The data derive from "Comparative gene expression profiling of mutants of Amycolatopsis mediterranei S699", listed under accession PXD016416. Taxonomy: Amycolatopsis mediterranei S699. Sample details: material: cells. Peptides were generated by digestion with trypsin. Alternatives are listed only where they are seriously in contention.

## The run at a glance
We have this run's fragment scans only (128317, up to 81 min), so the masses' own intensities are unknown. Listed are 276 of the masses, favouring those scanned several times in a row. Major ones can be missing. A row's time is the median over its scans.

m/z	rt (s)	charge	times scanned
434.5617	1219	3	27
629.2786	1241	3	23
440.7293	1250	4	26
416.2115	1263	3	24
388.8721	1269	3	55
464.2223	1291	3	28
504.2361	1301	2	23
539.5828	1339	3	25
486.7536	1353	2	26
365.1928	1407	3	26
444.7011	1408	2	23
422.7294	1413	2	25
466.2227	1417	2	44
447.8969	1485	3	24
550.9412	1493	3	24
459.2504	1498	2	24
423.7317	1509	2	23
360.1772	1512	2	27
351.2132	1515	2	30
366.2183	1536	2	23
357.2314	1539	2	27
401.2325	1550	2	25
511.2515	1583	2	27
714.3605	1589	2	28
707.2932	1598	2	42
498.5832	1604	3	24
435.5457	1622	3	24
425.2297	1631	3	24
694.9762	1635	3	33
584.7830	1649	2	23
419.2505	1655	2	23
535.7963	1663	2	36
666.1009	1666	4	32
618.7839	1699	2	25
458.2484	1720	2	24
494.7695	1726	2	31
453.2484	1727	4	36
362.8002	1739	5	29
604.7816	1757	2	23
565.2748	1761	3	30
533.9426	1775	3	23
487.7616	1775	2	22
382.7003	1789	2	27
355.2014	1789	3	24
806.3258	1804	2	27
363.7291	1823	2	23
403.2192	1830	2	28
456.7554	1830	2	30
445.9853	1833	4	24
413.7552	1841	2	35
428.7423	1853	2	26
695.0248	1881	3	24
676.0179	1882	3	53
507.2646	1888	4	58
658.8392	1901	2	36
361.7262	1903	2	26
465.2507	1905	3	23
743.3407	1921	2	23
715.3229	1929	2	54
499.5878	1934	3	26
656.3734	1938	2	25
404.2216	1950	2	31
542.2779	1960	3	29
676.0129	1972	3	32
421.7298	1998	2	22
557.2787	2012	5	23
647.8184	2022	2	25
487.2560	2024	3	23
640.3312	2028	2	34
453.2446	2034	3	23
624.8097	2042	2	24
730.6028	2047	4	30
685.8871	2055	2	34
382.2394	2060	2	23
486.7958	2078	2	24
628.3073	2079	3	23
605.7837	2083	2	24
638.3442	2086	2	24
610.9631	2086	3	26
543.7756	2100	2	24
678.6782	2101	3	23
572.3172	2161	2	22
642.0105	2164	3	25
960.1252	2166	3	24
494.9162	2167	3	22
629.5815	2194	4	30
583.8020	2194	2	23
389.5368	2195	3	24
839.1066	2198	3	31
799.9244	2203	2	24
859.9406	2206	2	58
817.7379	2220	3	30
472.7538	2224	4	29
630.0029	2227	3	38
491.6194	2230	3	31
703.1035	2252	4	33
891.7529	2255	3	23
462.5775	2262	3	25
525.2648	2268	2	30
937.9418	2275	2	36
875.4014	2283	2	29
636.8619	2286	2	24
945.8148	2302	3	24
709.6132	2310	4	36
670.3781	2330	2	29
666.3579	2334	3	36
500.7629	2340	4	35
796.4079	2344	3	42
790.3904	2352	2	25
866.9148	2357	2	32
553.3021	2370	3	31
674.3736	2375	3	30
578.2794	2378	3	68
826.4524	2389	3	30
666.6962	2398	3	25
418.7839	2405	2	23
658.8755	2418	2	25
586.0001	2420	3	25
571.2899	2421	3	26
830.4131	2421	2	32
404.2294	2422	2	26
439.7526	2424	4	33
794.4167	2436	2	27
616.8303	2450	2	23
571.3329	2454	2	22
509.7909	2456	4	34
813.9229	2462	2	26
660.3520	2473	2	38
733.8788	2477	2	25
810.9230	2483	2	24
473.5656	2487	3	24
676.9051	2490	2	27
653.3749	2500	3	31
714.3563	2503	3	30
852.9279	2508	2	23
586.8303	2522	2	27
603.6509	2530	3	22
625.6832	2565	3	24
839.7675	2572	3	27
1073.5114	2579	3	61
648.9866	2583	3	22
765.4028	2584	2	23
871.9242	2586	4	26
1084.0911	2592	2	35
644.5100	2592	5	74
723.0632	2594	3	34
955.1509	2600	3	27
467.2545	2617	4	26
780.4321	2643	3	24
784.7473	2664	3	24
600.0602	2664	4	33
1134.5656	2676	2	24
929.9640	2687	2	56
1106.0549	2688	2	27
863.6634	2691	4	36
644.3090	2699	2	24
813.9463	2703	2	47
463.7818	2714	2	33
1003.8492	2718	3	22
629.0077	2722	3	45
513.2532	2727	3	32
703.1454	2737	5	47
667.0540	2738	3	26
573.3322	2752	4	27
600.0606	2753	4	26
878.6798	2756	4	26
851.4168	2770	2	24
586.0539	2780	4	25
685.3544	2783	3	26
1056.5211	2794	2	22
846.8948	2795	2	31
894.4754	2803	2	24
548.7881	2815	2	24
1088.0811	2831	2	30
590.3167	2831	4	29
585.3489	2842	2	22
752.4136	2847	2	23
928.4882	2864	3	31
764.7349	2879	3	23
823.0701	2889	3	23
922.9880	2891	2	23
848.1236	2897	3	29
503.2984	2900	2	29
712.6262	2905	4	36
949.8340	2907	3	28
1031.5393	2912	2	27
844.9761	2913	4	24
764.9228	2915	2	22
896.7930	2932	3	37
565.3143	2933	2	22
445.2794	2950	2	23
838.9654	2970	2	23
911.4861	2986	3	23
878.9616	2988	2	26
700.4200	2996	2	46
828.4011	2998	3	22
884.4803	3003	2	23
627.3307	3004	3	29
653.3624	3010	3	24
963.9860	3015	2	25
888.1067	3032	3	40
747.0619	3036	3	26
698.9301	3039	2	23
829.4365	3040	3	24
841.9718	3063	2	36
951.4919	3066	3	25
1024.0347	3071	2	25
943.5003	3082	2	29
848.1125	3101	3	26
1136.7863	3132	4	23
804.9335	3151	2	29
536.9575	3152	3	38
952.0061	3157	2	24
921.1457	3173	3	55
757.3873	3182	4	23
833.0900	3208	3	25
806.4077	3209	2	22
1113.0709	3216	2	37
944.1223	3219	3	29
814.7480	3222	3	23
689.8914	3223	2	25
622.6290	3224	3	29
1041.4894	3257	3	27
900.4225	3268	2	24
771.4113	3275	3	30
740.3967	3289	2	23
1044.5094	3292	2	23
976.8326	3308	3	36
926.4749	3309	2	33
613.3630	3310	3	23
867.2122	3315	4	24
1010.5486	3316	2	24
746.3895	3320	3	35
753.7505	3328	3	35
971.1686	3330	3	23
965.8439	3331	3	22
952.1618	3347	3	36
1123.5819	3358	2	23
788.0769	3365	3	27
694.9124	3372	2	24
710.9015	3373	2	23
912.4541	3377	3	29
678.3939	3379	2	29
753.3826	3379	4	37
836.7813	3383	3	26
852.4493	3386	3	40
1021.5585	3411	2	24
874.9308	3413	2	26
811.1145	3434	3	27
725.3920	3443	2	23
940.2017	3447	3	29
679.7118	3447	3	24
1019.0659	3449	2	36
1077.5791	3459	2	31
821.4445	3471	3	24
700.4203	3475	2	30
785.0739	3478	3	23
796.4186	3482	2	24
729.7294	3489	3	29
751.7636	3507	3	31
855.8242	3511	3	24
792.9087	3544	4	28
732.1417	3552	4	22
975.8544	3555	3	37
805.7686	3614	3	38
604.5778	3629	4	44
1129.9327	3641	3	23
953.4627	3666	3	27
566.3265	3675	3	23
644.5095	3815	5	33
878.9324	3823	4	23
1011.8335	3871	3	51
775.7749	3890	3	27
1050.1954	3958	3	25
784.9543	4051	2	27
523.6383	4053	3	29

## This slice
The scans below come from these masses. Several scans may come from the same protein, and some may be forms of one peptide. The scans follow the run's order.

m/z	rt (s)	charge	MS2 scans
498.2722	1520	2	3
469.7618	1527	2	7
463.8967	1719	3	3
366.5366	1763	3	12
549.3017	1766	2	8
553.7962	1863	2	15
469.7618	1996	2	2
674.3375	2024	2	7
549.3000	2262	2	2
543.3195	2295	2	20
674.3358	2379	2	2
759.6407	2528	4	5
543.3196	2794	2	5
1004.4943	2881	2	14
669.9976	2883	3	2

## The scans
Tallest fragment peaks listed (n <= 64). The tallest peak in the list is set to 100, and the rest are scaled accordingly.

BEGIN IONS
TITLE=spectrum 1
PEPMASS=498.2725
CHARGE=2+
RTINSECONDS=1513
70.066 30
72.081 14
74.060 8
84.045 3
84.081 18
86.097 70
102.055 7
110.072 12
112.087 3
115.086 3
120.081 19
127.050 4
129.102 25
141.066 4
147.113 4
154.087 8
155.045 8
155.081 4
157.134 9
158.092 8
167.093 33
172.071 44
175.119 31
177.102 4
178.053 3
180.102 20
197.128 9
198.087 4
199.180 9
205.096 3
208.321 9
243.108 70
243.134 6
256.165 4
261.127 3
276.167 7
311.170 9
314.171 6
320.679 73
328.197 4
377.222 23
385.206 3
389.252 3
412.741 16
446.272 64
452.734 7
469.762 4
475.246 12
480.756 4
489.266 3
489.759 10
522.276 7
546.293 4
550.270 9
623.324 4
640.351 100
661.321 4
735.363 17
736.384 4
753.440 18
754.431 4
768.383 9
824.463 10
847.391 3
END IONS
Putative IDs:
1. GNAIH[Carbamidomethyl]GLTR - high, 90%
From: Aldose 1-epimerase (RAM_43300, A0A9R0P693)
Identified fragments: y1 175.119, y2 276.167, y3 389.252, y4 446.272, y5 640.351, y5²⁺ 320.679, y6 753.440, y6²⁺ 377.222, y7²⁺ 412.741, y8²⁺ 469.762, b2 172.071, b3 243.108, b5 550.270, y1-NH3 158.092, y5-NH3 623.324, b2-NH3 155.045, a5 522.276, precursor-H2O²⁺ 489.266, precursor-NH3²⁺ 489.759, T immonium 74.060, L/I immonium 86.097, H immonium 110.072, R-NH3 immonium 112.087

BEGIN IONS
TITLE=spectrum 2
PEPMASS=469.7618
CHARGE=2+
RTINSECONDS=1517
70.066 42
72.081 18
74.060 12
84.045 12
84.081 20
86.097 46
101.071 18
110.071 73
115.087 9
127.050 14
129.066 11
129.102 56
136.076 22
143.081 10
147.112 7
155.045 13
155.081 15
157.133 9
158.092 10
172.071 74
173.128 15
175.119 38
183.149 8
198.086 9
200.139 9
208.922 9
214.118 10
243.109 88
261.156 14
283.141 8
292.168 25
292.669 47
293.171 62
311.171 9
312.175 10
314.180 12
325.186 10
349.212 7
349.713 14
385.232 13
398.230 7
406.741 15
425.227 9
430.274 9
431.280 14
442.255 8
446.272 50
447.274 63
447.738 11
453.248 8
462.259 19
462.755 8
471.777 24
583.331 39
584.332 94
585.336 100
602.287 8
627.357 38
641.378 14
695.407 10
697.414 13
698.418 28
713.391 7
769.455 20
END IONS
Relative to scan 1, this peptide measures about 57.02 Da lighter. Shared peaks include that scan's b2, b3, y1 and y4. Shifted by that mass, divided by the ion's charge: scan 1's y5 to 583.331, y5²⁺ to 292.168.
Putative IDs:
1. GNAIHGLTR - very high, 99%
From: Aldose 1-epimerase (RAM_43300, A0A9R0P693)
Identified fragments: y1 175.119, y4 446.272, y5 583.331, y5²⁺ 292.168, b2 172.071, b3 243.109, y1-NH3 158.092, b2-NH3 155.045, T immonium 74.060, L/I immonium 86.097, H immonium 110.071

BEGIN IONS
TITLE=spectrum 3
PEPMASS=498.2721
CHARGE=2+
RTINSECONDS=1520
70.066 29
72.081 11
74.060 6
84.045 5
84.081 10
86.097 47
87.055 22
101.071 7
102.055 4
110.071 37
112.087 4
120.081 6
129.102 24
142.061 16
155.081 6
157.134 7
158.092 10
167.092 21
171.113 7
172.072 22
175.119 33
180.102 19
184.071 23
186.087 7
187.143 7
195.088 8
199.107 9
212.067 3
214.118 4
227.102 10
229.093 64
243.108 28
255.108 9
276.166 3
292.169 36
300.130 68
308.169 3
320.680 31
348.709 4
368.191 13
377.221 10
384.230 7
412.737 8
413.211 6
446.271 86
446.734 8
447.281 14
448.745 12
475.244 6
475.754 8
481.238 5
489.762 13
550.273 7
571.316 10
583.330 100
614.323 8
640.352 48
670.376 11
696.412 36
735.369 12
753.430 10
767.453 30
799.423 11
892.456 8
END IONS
Same precursor as scan 1 and at about the same time. A modification may sit on another residue here, which would move the fragments between the two sites. The peaks in common include that scan's b5, y1, y2 and y4.
Putative IDs:
1. [Carbamidomethyl]-GNAIHGLTR - moderate, 70%
From: Aldose 1-epimerase (RAM_43300, A0A9R0P693), if the peptide is right
Identified fragments: y1 175.119, y2 276.166, y4 446.271, y5 583.330, y5²⁺ 292.169, y6 696.412, y6²⁺ 348.709, y7 767.453, y7²⁺ 384.230, b2 229.093, b3 300.130, b4 413.211, b5 550.273, y1-NH3 158.092, b2-NH3 212.067, a1 87.055, precursor-NH3²⁺ 489.762, int HG-CO 167.092, int GL 171.113, int NA 186.087, int HG 195.088, int IHG 308.169, T immonium 74.060, L/I immonium 86.097, H immonium 110.071, R-NH3 immonium 112.087

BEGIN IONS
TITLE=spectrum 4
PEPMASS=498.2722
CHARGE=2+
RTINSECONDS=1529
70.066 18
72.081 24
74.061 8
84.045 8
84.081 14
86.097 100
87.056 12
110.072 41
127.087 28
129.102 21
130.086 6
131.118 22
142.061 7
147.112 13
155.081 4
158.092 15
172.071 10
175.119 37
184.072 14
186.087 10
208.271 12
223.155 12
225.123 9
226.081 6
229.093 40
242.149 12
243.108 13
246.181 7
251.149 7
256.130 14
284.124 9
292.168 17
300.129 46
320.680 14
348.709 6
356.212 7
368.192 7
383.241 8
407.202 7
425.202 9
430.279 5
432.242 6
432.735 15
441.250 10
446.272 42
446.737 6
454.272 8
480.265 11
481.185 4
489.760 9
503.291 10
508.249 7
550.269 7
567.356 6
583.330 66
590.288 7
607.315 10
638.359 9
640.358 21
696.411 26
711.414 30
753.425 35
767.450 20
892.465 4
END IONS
Same precursor as scan 1 and at about the same time. A modification may sit on another residue here, which would move the fragments between the two sites. Shared peaks include that scan's b5, y1 and y4.
Putative IDs:
1. [Carbamidomethyl]-GNAIHGLTR - high, 90%
From: Aldose 1-epimerase (RAM_43300, A0A9R0P693)
Identified fragments: y1 175.119, y4 446.272, y5 583.330, y5²⁺ 292.168, y6 696.411, y6²⁺ 348.709, y7 767.450, y8²⁺ 441.250, b2 229.093, b3 300.129, b5 550.269, y1-NH3 158.092, y8-H2O²⁺ 432.242, y8-NH3²⁺ 432.735, a1 87.056, precursor-NH3²⁺ 489.760, int NA 186.087, int IH-CO 223.155, int IH 251.149, T immonium 74.061, L/I immonium 86.097, H immonium 110.072

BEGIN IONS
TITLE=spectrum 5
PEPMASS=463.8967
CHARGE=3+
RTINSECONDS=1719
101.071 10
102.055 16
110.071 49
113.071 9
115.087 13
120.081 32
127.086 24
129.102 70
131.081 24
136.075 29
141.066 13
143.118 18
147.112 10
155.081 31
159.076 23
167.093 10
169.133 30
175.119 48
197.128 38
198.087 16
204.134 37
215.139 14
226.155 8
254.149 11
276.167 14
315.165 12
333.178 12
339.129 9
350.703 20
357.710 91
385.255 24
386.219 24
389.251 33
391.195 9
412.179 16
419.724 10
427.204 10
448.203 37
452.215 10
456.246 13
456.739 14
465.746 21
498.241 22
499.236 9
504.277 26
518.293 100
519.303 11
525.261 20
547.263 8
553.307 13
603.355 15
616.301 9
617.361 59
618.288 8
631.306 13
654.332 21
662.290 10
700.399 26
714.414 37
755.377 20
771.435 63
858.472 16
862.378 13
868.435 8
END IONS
Putative IDs:
1. [Acetyl]-GNPTGQQFEITR - very high, 99%
From: Aldose 1-epimerase (RAM_43300, A0A9R0P693)
Identified fragments: y1 175.119, y2 276.167, y3 389.251, y4 518.293, y5²⁺ 333.178, b4 412.179, Q immonium 101.071, E immonium 102.055, F immonium 120.081

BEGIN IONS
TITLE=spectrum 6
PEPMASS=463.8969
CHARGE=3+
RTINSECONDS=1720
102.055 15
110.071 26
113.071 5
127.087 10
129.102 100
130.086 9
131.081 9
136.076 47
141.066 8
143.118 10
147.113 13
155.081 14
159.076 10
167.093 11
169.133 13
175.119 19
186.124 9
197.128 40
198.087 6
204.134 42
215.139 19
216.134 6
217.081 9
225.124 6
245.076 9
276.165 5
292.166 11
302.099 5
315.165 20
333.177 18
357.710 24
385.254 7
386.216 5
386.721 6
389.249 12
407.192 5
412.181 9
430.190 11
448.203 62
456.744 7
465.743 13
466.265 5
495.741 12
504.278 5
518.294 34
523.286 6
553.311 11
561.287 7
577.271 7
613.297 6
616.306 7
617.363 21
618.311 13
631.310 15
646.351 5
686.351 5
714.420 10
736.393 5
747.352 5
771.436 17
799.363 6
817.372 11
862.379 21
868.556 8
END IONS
The same precursor as scan 5 and at about the same time. Shared peaks include that scan's b4, y1, y2, y3 and y4.
Putative IDs:
1. [Acetyl]-GNPTGQQFEITR - high, 90%
From: Aldose 1-epimerase (RAM_43300, A0A9R0P693)
Identified fragments: y1 175.119, y2 276.165, y3 389.249, y4 518.294, b4 412.181, y3-H2O²⁺ 186.124, E immonium 102.055

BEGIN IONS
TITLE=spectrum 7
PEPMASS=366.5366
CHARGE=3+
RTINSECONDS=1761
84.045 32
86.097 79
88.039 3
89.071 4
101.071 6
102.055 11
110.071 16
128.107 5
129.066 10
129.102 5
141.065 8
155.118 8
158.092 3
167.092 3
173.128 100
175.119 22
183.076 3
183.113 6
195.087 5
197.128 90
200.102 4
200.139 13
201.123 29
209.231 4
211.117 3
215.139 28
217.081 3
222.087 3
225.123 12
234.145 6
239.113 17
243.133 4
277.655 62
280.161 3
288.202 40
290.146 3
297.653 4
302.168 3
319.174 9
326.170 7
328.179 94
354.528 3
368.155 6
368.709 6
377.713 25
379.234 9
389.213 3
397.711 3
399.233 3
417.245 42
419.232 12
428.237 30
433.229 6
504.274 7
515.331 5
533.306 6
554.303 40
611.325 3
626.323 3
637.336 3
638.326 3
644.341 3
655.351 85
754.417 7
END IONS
Putative IDs:
1. ELTVTHEIR - very high, 99%
From: Aldose 1-epimerase (RAM_43300, A0A9R0P693)
Identified fragments: y1 175.119, y2 288.202, y3 417.245, y4 554.303, y4²⁺ 277.655, y5 655.351, y5²⁺ 328.179, y6 754.417, y6²⁺ 377.713, y7²⁺ 428.237, b2 243.133, y1-NH3 158.092, y3-H2O 399.233, y5-H2O 637.336, y5-NH3 638.326, y5-H2O²⁺ 319.174, y6-H2O²⁺ 368.709, y7-H2O²⁺ 419.232, b2-H2O 225.123, b3-H2O 326.170, a1 102.055, a2 215.139, int TV-CO 173.128, int TV-H2O 183.113, int TV 201.123, int TH-CO 211.117, int TH 239.113, int THE 368.155, E-H2O immonium 84.045, L/I immonium 86.097, H immonium 110.071

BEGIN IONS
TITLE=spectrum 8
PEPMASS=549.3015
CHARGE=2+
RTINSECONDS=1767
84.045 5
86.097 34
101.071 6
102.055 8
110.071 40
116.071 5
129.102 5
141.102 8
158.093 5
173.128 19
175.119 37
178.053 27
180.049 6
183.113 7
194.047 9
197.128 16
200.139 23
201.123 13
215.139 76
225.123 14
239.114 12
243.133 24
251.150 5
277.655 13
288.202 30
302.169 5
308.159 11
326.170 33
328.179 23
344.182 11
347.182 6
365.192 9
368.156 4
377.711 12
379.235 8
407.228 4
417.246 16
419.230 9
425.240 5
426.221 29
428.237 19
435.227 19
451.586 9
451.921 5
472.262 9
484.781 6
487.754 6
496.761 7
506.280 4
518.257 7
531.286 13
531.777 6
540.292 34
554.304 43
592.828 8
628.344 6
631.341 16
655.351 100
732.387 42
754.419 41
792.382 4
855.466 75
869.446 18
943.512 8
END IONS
The same neutral mass as scan 7, at another charge and at about the same time. Shared peaks include scan 7's y3, y4, y4²⁺, y5, y5²⁺, y6, y6²⁺ and y7²⁺.
Putative IDs:
1. ELTVTHEIR - very high, 99%
From: Aldose 1-epimerase (RAM_43300, A0A9R0P693)
Identified fragments: y1 175.119, y2 288.202, y3 417.246, y4 554.304, y4²⁺ 277.655, y5 655.351, y5²⁺ 328.179, y6 754.419, y6²⁺ 377.711, y7 855.466, y7²⁺ 428.237, y8²⁺ 484.781, b2 243.133, b3 344.182, y1-NH3 158.093, y7-H2O²⁺ 419.230, b2-H2O 225.123, b3-H2O 326.170, b4-H2O 425.240, b7-H2O 792.382, a1 102.055, a2 215.139, precursor-H2O²⁺ 540.292, int TV-CO 173.128, int TV-H2O 183.113, int TV 201.123, int TH 239.114, int TVT 302.169, int THE 368.156, E-H2O immonium 84.045, L/I immonium 86.097, H immonium 110.071
Looks chimeric with: GVAHTAANIDK/2 at m/z 548.79, with b4 365.192, y6 631.341, y7 732.387, y8 869.446

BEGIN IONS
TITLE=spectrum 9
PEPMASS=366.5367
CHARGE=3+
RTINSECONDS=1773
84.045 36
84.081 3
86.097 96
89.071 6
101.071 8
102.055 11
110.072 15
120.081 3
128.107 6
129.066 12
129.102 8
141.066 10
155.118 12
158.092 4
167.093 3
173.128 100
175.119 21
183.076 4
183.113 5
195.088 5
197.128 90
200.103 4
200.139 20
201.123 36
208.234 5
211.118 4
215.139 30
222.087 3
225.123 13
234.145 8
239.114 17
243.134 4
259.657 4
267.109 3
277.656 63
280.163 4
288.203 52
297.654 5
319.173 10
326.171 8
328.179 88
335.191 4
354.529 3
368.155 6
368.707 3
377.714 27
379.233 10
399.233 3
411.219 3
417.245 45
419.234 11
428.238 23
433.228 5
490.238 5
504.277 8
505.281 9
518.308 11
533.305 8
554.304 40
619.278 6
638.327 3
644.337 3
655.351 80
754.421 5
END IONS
Same neutral mass as scan 8, at another charge and at about the same time. The peaks in common include that scan's y3, y4, y4²⁺, y5, y5²⁺, y6, y6²⁺ and y7²⁺.
Putative IDs:
1. ELTVTHEIR - very high, 99%
From: Aldose 1-epimerase (RAM_43300, A0A9R0P693)
Identified fragments: y1 175.119, y2 288.203, y3 417.245, y4 554.304, y4²⁺ 277.656, y5 655.351, y5²⁺ 328.179, y6 754.421, y6²⁺ 377.714, y7²⁺ 428.238, b2 243.134, y1-NH3 158.092, y3-H2O 399.233, y5-NH3 638.327, y5-H2O²⁺ 319.173, y6-H2O²⁺ 368.707, y7-H2O²⁺ 419.234, b2-H2O 225.123, b3-H2O 326.171, a1 102.055, a2 215.139, int TV-CO 173.128, int TV-H2O 183.113, int TV 201.123, int TH-CO 211.118, int TH 239.114, int HE 267.109, int THE 368.155, E-H2O immonium 84.045, L/I immonium 86.097, H immonium 110.072

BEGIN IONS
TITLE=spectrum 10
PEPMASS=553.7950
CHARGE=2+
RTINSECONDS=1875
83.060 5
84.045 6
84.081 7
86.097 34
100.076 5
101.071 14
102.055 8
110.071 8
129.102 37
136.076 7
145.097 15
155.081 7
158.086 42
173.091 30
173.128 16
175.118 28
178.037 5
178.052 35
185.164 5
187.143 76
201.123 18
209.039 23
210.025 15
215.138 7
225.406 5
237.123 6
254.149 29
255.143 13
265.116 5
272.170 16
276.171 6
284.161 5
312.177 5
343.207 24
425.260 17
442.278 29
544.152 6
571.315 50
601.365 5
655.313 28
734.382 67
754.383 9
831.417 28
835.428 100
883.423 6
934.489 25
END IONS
Putative IDs:
1. ATVTYEVAPR - very high, 99%
From: Aldose 1-epimerase (RAM_43300, A0A9R0P693)
Identified fragments: y1 175.118, y2 272.170, y3 343.207, y4 442.278, y5 571.315, y6 734.382, y8 934.489, b2 173.091, y2-NH3 255.143, b2-H2O 155.081, b3-H2O 254.149, a2 145.097, int TV-CO 173.128, int TV 201.123, int TY-CO 237.123, int TY 265.116, E-H2O immonium 84.045, E immonium 102.055, Y immonium 136.076
Looks chimeric with: TLESDDDEVDDIHR/3 at m/z 553.58, with b2 215.138, y2 312.177, y3 425.260, y5 655.313, y6 754.383, y7 883.423

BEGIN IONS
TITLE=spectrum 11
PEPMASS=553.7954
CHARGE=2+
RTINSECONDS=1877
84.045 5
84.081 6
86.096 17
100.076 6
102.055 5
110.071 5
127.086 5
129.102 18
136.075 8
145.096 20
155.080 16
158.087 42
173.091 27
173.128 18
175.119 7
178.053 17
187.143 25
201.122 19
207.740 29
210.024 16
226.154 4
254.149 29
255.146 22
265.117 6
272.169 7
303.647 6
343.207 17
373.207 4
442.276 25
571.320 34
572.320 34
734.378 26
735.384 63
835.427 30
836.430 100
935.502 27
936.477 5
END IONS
The same precursor as scan 10 and at about the same time. The peaks in common include that scan's b2, y1, y2, y3, y4, y5 and y6.
Putative IDs:
1. ATVTYEVAPR - very high, 99%
From: Aldose 1-epimerase (RAM_43300, A0A9R0P693)
Identified fragments: y1 175.119, y2 272.169, y3 343.207, y4 442.276, y5 571.320, y6 734.378, b2 173.091, b4 373.207, b8 835.427, y2-NH3 255.146, b2-H2O 155.080, b3-H2O 254.149, a2 145.096, E-H2O immonium 84.045, E immonium 102.055, Y immonium 136.075

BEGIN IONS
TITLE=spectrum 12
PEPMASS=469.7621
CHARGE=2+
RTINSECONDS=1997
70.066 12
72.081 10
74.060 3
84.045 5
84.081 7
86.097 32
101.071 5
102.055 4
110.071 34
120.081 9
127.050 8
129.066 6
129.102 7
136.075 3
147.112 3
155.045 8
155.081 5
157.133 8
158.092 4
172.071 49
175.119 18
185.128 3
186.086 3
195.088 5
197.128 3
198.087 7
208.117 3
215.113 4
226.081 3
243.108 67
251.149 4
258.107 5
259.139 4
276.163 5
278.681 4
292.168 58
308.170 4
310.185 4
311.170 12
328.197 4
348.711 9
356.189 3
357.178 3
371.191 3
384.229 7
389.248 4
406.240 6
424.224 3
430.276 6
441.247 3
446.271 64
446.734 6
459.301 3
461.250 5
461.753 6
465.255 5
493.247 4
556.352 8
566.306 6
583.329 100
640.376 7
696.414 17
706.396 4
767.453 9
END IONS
The same precursor as scan 2, but 8 min later. The peaks in common include scan 2's b2, b3, y1, y4, y5 and y5²⁺.
Putative IDs:
1. GNAIHGLTR - very high, 99%
From: Aldose 1-epimerase (RAM_43300, A0A9R0P693)
Identified fragments: y1 175.119, y2 276.163, y3 389.248, y4 446.271, y5 583.329, y5²⁺ 292.168, y6 696.414, y6²⁺ 348.711, y7 767.453, y7²⁺ 384.229, y8²⁺ 441.247, b2 172.071, b3 243.108, b4 356.189, b5 493.247, y1-NH3 158.092, y2-NH3 259.139, y5-NH3 566.306, b2-NH3 155.045, b3-NH3 226.081, a3 215.113, a4 328.197, a5 465.255, precursor-NH3²⁺ 461.250, int AI-CO 157.133, int AI 185.128, int NA 186.086, int HG 195.088, int IH 251.149, int IHG 308.170, T immonium 74.060, L/I immonium 86.097, H immonium 110.071

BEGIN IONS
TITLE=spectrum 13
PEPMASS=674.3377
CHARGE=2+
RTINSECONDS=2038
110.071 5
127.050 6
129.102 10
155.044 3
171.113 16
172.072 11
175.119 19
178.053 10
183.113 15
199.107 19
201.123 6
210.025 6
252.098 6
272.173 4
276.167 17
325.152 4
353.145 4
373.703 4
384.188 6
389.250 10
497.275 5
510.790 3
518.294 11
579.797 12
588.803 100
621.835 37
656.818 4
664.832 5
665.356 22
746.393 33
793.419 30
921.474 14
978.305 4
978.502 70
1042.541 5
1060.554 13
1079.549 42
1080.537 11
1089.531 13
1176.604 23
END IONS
Relative to scan 5, this peptide measures about 42.01 Da lighter. Shared peaks include scan 5's y1, y2, y3 and y4.
Putative IDs:
1. GNPTGQQFEITR - very high, 99%
From: Aldose 1-epimerase (RAM_43300, A0A9R0P693)
Identified fragments: y1 175.119, y2 276.167, y3 389.250, y4 518.294, y5 665.356, y6 793.419, y7 921.474, y8 978.502, y9 1079.549, y10 1176.604, y10²⁺ 588.803, b2 172.072, y10-H2O²⁺ 579.797, b2-NH3 155.044, b3-NH3 252.098, b4-NH3 353.145, int PT-CO 171.113, int PT 199.107, int PTGQ 384.188

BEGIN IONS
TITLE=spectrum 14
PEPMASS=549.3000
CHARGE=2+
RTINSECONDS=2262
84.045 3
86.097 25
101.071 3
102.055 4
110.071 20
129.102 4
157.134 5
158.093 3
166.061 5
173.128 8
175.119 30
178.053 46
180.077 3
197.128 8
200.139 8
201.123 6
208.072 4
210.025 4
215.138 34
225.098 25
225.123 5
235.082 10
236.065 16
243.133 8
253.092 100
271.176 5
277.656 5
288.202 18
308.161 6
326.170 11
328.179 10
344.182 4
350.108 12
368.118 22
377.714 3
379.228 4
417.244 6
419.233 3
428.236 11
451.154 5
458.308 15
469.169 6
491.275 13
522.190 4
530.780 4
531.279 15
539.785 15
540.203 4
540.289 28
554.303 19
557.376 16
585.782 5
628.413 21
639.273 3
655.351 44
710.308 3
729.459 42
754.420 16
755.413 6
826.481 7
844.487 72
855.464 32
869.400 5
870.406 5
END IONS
The same neutral mass as scan 7, in a different charge state, but 8 min later. Shared peaks include scan 7's y3, y4, y4²⁺, y5, y5²⁺, y6, y6²⁺ and y7²⁺.
Putative IDs:
1. ELTVTHEIR - very high, 99%
From: Aldose 1-epimerase (RAM_43300, A0A9R0P693)
Identified fragments: y1 175.119, y2 288.202, y3 417.244, y4 554.303, y4²⁺ 277.656, y5 655.351, y5²⁺ 328.179, y6 754.420, y6²⁺ 377.714, y7 855.464, y7²⁺ 428.236, b2 243.133, b3 344.182, y1-NH3 158.093, y2-NH3 271.176, y7-H2O²⁺ 419.233, b2-H2O 225.123, b3-H2O 326.170, a1 102.055, a2 215.138, precursor-H2O²⁺ 540.289, E-H2O immonium 84.045, L/I immonium 86.097, H immonium 110.071
Looks chimeric with: DHDTAVAVLR/2 at m/z 548.79, with b2 253.092, b3 368.118, y4 458.308, b4 469.169, b5 540.203, y5 557.376, y6 628.413, b6 639.273, b7 710.308, y7 729.459, y8 844.487

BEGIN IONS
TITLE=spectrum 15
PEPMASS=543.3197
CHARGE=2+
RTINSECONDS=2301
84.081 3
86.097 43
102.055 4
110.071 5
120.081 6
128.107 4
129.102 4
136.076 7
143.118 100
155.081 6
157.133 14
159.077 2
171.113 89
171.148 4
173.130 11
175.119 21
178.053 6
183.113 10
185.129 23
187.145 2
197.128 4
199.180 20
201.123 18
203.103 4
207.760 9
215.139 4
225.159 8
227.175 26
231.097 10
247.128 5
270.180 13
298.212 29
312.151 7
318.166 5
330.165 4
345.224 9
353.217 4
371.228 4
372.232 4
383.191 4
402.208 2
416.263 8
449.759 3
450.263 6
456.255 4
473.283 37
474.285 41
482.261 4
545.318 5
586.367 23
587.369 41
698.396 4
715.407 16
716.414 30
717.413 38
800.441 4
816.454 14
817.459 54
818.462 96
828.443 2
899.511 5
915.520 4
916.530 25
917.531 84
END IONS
Putative IDs:
1. AVVTEIGAGLR - very high, 99%
From: Aldose 1-epimerase (RAM_43300, A0A9R0P693)
Identified fragments: y1 175.119, y3 345.224, y4 416.263, y5 473.283, y6 586.367, y7 715.407, y8 816.454, y9 915.520, b2 171.113, b3 270.180, b4 371.228, y5-NH3 456.255, b4-H2O 353.217, b5-H2O 482.261, a2 143.118, int VTE 330.165, L/I immonium 86.097, E immonium 102.055

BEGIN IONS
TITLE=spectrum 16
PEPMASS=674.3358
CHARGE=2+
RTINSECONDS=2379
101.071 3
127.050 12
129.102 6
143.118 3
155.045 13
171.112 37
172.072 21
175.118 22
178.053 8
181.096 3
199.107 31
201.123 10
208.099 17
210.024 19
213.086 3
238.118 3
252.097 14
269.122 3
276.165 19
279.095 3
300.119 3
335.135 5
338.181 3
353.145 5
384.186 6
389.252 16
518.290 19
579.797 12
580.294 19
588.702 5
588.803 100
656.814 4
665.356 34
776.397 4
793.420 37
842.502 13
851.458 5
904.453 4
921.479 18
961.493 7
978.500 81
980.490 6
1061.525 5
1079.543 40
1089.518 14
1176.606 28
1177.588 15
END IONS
The same precursor as scan 13, but 6 min later. Recurring here: scan 13's y4, y5, y6, y7, y8, y9, y10 and y10²⁺.
Putative IDs:
1. GNPTGQQFEITR - very high, 99%
From: Aldose 1-epimerase (RAM_43300, A0A9R0P693)
Identified fragments: y1 175.118, y2 276.165, y3 389.252, y4 518.290, y5 665.356, y6 793.420, y7 921.479, y8 978.500, y9 1079.543, y10 1176.606, y10²⁺ 588.803, b2 172.072, b3 269.122, y6-NH3 776.397, y7-NH3 904.453, y9-H2O 1061.525, y10-H2O²⁺ 579.797, y10-NH3²⁺ 580.294, b2-NH3 155.045, b3-NH3 252.097, b4-NH3 353.145, int PT-CO 171.112, int PT-H2O 181.096, int PT 199.107, int PTGQ 384.186, Q immonium 101.071

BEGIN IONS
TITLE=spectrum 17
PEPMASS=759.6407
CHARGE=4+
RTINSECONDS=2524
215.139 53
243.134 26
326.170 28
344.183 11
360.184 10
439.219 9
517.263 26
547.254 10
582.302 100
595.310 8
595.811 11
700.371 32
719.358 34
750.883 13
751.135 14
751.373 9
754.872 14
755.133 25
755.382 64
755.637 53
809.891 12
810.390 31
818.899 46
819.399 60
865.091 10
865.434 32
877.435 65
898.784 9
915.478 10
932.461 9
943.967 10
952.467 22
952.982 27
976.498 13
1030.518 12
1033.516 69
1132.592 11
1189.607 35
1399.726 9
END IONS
Putative IDs:
1. ELTVTHEIRNEGEQPIGVGVGTHPYFR - very high, 99%
From: Aldose 1-epimerase (RAM_43300, A0A9R0P693)
Identified fragments: y4 582.302, y5 719.358, y5²⁺ 360.184, y7 877.435, y7²⁺ 439.219, y8 976.498, y8³⁺ 326.170, y9 1033.516, y9²⁺ 517.263, y10 1132.592, y11 1189.607, y11²⁺ 595.310, y13 1399.726, y13²⁺ 700.371, y23³⁺ 865.091, b2 243.134, b3 344.183, b7 810.390, b13²⁺ 754.872, b14²⁺ 818.899, b17²⁺ 952.467, b19²⁺ 1030.518, b14-H2O²⁺ 809.891, b17-NH3²⁺ 943.967, a2 215.139, precursor-H2O⁴⁺ 755.133, precursor-NH3⁴⁺ 755.382, y11²⁺+i 595.811, precursor-NH3⁴⁺+i 755.637, b14²⁺+i 819.399

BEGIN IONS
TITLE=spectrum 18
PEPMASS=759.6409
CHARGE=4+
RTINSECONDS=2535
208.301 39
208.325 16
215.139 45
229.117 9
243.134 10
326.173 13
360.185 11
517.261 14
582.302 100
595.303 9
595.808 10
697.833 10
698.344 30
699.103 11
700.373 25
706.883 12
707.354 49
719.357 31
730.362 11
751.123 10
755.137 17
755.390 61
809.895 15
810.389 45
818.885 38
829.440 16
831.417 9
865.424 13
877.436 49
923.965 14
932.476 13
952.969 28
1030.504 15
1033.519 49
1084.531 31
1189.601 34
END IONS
The same precursor as scan 17 and at about the same time. Recurring here: that scan's y5²⁺, y7, y8³⁺, y9, y9²⁺, y11, y11²⁺ and y13²⁺.
Putative IDs:
1. ELTVTHEIRNEGEQPIGVGVGTHPYFR - high, 90%
From: Aldose 1-epimerase (RAM_43300, A0A9R0P693)
Identified fragments: y4 582.302, y5 719.357, y5²⁺ 360.185, y7 877.436, y8³⁺ 326.173, y9 1033.519, y9²⁺ 517.261, y11 1189.601, y11²⁺ 595.303, y13²⁺ 700.373, y22³⁺ 831.417, y25⁴⁺ 699.103, b2 243.134, b7 810.389, b14²⁺ 818.885, b16²⁺ 923.965, b19²⁺ 1030.504, b14-H2O²⁺ 809.895, a2 215.139, precursor-H2O⁴⁺ 755.137, precursor-NH3⁴⁺ 755.390, y11²⁺+i 595.808

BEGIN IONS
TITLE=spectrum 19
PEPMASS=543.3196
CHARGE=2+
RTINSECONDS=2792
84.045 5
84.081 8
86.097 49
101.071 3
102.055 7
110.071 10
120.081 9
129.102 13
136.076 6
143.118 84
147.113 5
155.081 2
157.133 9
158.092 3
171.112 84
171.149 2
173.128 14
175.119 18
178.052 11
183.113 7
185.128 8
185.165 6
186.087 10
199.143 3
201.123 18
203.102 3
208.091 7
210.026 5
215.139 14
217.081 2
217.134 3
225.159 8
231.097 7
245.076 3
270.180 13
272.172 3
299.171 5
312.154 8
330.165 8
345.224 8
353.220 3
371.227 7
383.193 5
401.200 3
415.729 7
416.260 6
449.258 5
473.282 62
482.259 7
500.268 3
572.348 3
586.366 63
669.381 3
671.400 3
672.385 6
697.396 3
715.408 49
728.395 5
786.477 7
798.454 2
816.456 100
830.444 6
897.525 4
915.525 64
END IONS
The same precursor as scan 15, but 8 min later. The peaks in common include that scan's y1, y3, y4, y5, y6, y7, y8 and y9.
Putative IDs:
1. AVVTEIGAGLR - very high, 99%
From: Aldose 1-epimerase (RAM_43300, A0A9R0P693)
Identified fragments: y1 175.119, y3 345.224, y4 416.260, y5 473.282, y6 586.366, y7 715.408, y8 816.456, y9 915.525, b2 171.112, b3 270.180, b4 371.227, b5 500.268, y1-NH3 158.092, y7-H2O 697.396, y9-H2O²⁺ 449.258, b4-H2O 353.220, b5-H2O 482.259, a2 143.118, int VV-CO 171.149, int VT-CO 173.128, int VT-H2O 183.113, int GAG 186.087, int VV 199.143, int VT 201.123, int TE-CO 203.102, int TE 231.097, int IGAG 299.171, int VTE-H2O 312.154, int VTE 330.165, int TEIG 401.200, E-H2O immonium 84.045, L/I immonium 86.097, E immonium 102.055

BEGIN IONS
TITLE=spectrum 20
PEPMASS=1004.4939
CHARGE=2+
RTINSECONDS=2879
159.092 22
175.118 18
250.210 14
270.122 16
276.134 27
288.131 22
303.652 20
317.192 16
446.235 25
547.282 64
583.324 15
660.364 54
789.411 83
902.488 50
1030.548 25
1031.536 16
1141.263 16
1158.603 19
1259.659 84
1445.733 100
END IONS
Putative IDs:
1. WTFQGETQQLEITEAAR - very high, 99%
From: Aldose 1-epimerase (RAM_43300, A0A9R0P693)
Identified fragments: y1 175.118, y3 317.192, y4 446.235, y5 547.282, y6 660.364, y7 789.411, y8 902.488, y9 1030.548, y10 1158.603, y11 1259.659, y13 1445.733, b2 288.131, b2-H2O 270.122, int FQ 276.134, W immonium 159.092

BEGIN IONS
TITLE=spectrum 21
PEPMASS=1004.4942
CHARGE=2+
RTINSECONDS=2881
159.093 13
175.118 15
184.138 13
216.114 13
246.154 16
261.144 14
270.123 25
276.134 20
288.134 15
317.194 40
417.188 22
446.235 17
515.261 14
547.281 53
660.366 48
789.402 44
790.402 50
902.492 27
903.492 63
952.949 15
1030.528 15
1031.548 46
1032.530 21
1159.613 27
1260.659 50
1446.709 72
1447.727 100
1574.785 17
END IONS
Same precursor as scan 20 and at about the same time. Shared peaks include scan 20's b2, y1, y3, y4, y5, y6, y7 and y8.
Putative IDs:
1. WTFQGETQQLEITEAAR - very high, 99%
From: Aldose 1-epimerase (RAM_43300, A0A9R0P693)
Identified fragments: y1 175.118, y2 246.154, y3 317.194, y4 446.235, y5 547.281, y6 660.366, y7 789.402, y8 902.492, b2 288.134, b2-H2O 270.123, b3-H2O 417.188, W immonium 159.093

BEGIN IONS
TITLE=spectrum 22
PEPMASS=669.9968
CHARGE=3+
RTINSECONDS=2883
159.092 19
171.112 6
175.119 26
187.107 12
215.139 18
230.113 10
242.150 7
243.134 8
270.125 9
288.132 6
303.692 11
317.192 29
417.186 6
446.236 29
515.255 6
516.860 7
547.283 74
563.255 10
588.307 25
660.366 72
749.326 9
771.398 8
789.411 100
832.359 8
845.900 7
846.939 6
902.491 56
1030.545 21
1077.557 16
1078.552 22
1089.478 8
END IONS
The same neutral mass as scan 20, at another charge and at about the same time. The peaks in common include scan 20's y1, y3, y4, y5, y6, y7, y8 and y9.
Putative IDs:
1. WTFQGETQQLEITEAAR - very high, 99%
From: Aldose 1-epimerase (RAM_43300, A0A9R0P693)
Identified fragments: y1 175.119, y3 317.192, y4 446.236, y5 547.283, y6 660.366, y7 789.411, y8 902.491, y9 1030.545, b2 288.132, b4 563.255, b6 749.326, y7-H2O 771.398, b2-H2O 270.125, b3-H2O 417.186, b7-H2O 832.359, b9-NH3 1089.478, int IT 215.139, int TQ 230.113, int QL 242.150, int LE 243.134, W immonium 159.092

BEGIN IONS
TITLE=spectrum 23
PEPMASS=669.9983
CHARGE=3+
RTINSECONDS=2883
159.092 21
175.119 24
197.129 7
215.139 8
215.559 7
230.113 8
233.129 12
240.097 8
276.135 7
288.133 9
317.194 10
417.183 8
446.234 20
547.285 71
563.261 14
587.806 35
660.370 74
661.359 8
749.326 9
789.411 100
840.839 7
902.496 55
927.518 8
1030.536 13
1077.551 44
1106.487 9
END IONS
The same neutral mass as scan 20, in a different charge state and at about the same time. Shared peaks include scan 20's b2, y1, y3, y4, y5, y6, y7 and y8.
Putative IDs:
1. WTFQGETQQLEITEAAR - very high, 99%
From: Aldose 1-epimerase (RAM_43300, A0A9R0P693)
Identified fragments: y1 175.119, y3 317.194, y4 446.234, y5 547.285, y6 660.370, y7 789.411, y8 902.496, b2 288.133, b4 563.261, b6 749.326, b9 1106.487, int IT-H2O 197.129, int IT 215.139, int TQ 230.113, int FQ 276.135, W immonium 159.092

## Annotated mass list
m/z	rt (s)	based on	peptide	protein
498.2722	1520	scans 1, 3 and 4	GNAIH[Carbamidomethyl]GLTR	Aldose 1-epimerase (A0A9R0P693)
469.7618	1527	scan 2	GNAIHGLTR	Aldose 1-epimerase (A0A9R0P693)
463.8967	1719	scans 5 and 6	[Acetyl]-GNPTGQQFEITR	Aldose 1-epimerase (A0A9R0P693)
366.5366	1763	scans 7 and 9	ELTVTHEIR	Aldose 1-epimerase (A0A9R0P693)
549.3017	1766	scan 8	ELTVTHEIR	Aldose 1-epimerase (A0A9R0P693)
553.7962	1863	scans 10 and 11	ATVTYEVAPR	Aldose 1-epimerase (A0A9R0P693)
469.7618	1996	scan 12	GNAIHGLTR	Aldose 1-epimerase (A0A9R0P693)
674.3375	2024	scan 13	GNPTGQQFEITR	Aldose 1-epimerase (A0A9R0P693)
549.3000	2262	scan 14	ELTVTHEIR	Aldose 1-epimerase (A0A9R0P693)
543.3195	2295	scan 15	AVVTEIGAGLR	Aldose 1-epimerase (A0A9R0P693)
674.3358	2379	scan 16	GNPTGQQFEITR	Aldose 1-epimerase (A0A9R0P693)
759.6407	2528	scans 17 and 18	ELTVTHEIRNEGEQPIGVGVGTHPYFR	Aldose 1-epimerase (A0A9R0P693)
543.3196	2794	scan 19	AVVTEIGAGLR	Aldose 1-epimerase (A0A9R0P693)
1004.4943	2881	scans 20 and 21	WTFQGETQQLEITEAAR	Aldose 1-epimerase (A0A9R0P693)
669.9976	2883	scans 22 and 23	WTFQGETQQLEITEAAR	Aldose 1-epimerase (A0A9R0P693)

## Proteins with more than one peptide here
- Scans 1, 2, 4, 5, 6, 7, 8, 9, 10, 11, 12, 13, 14, 15, 16, 17, 18, 19, 20, 21, 22 and 23: 7 peptides of Aldose 1-epimerase (RAM_43300, A0A9R0P693). These scans cover residues 2-13, 18-28, 67-92 and 124-160 of its 301 residues. Scan 3 may belong here too.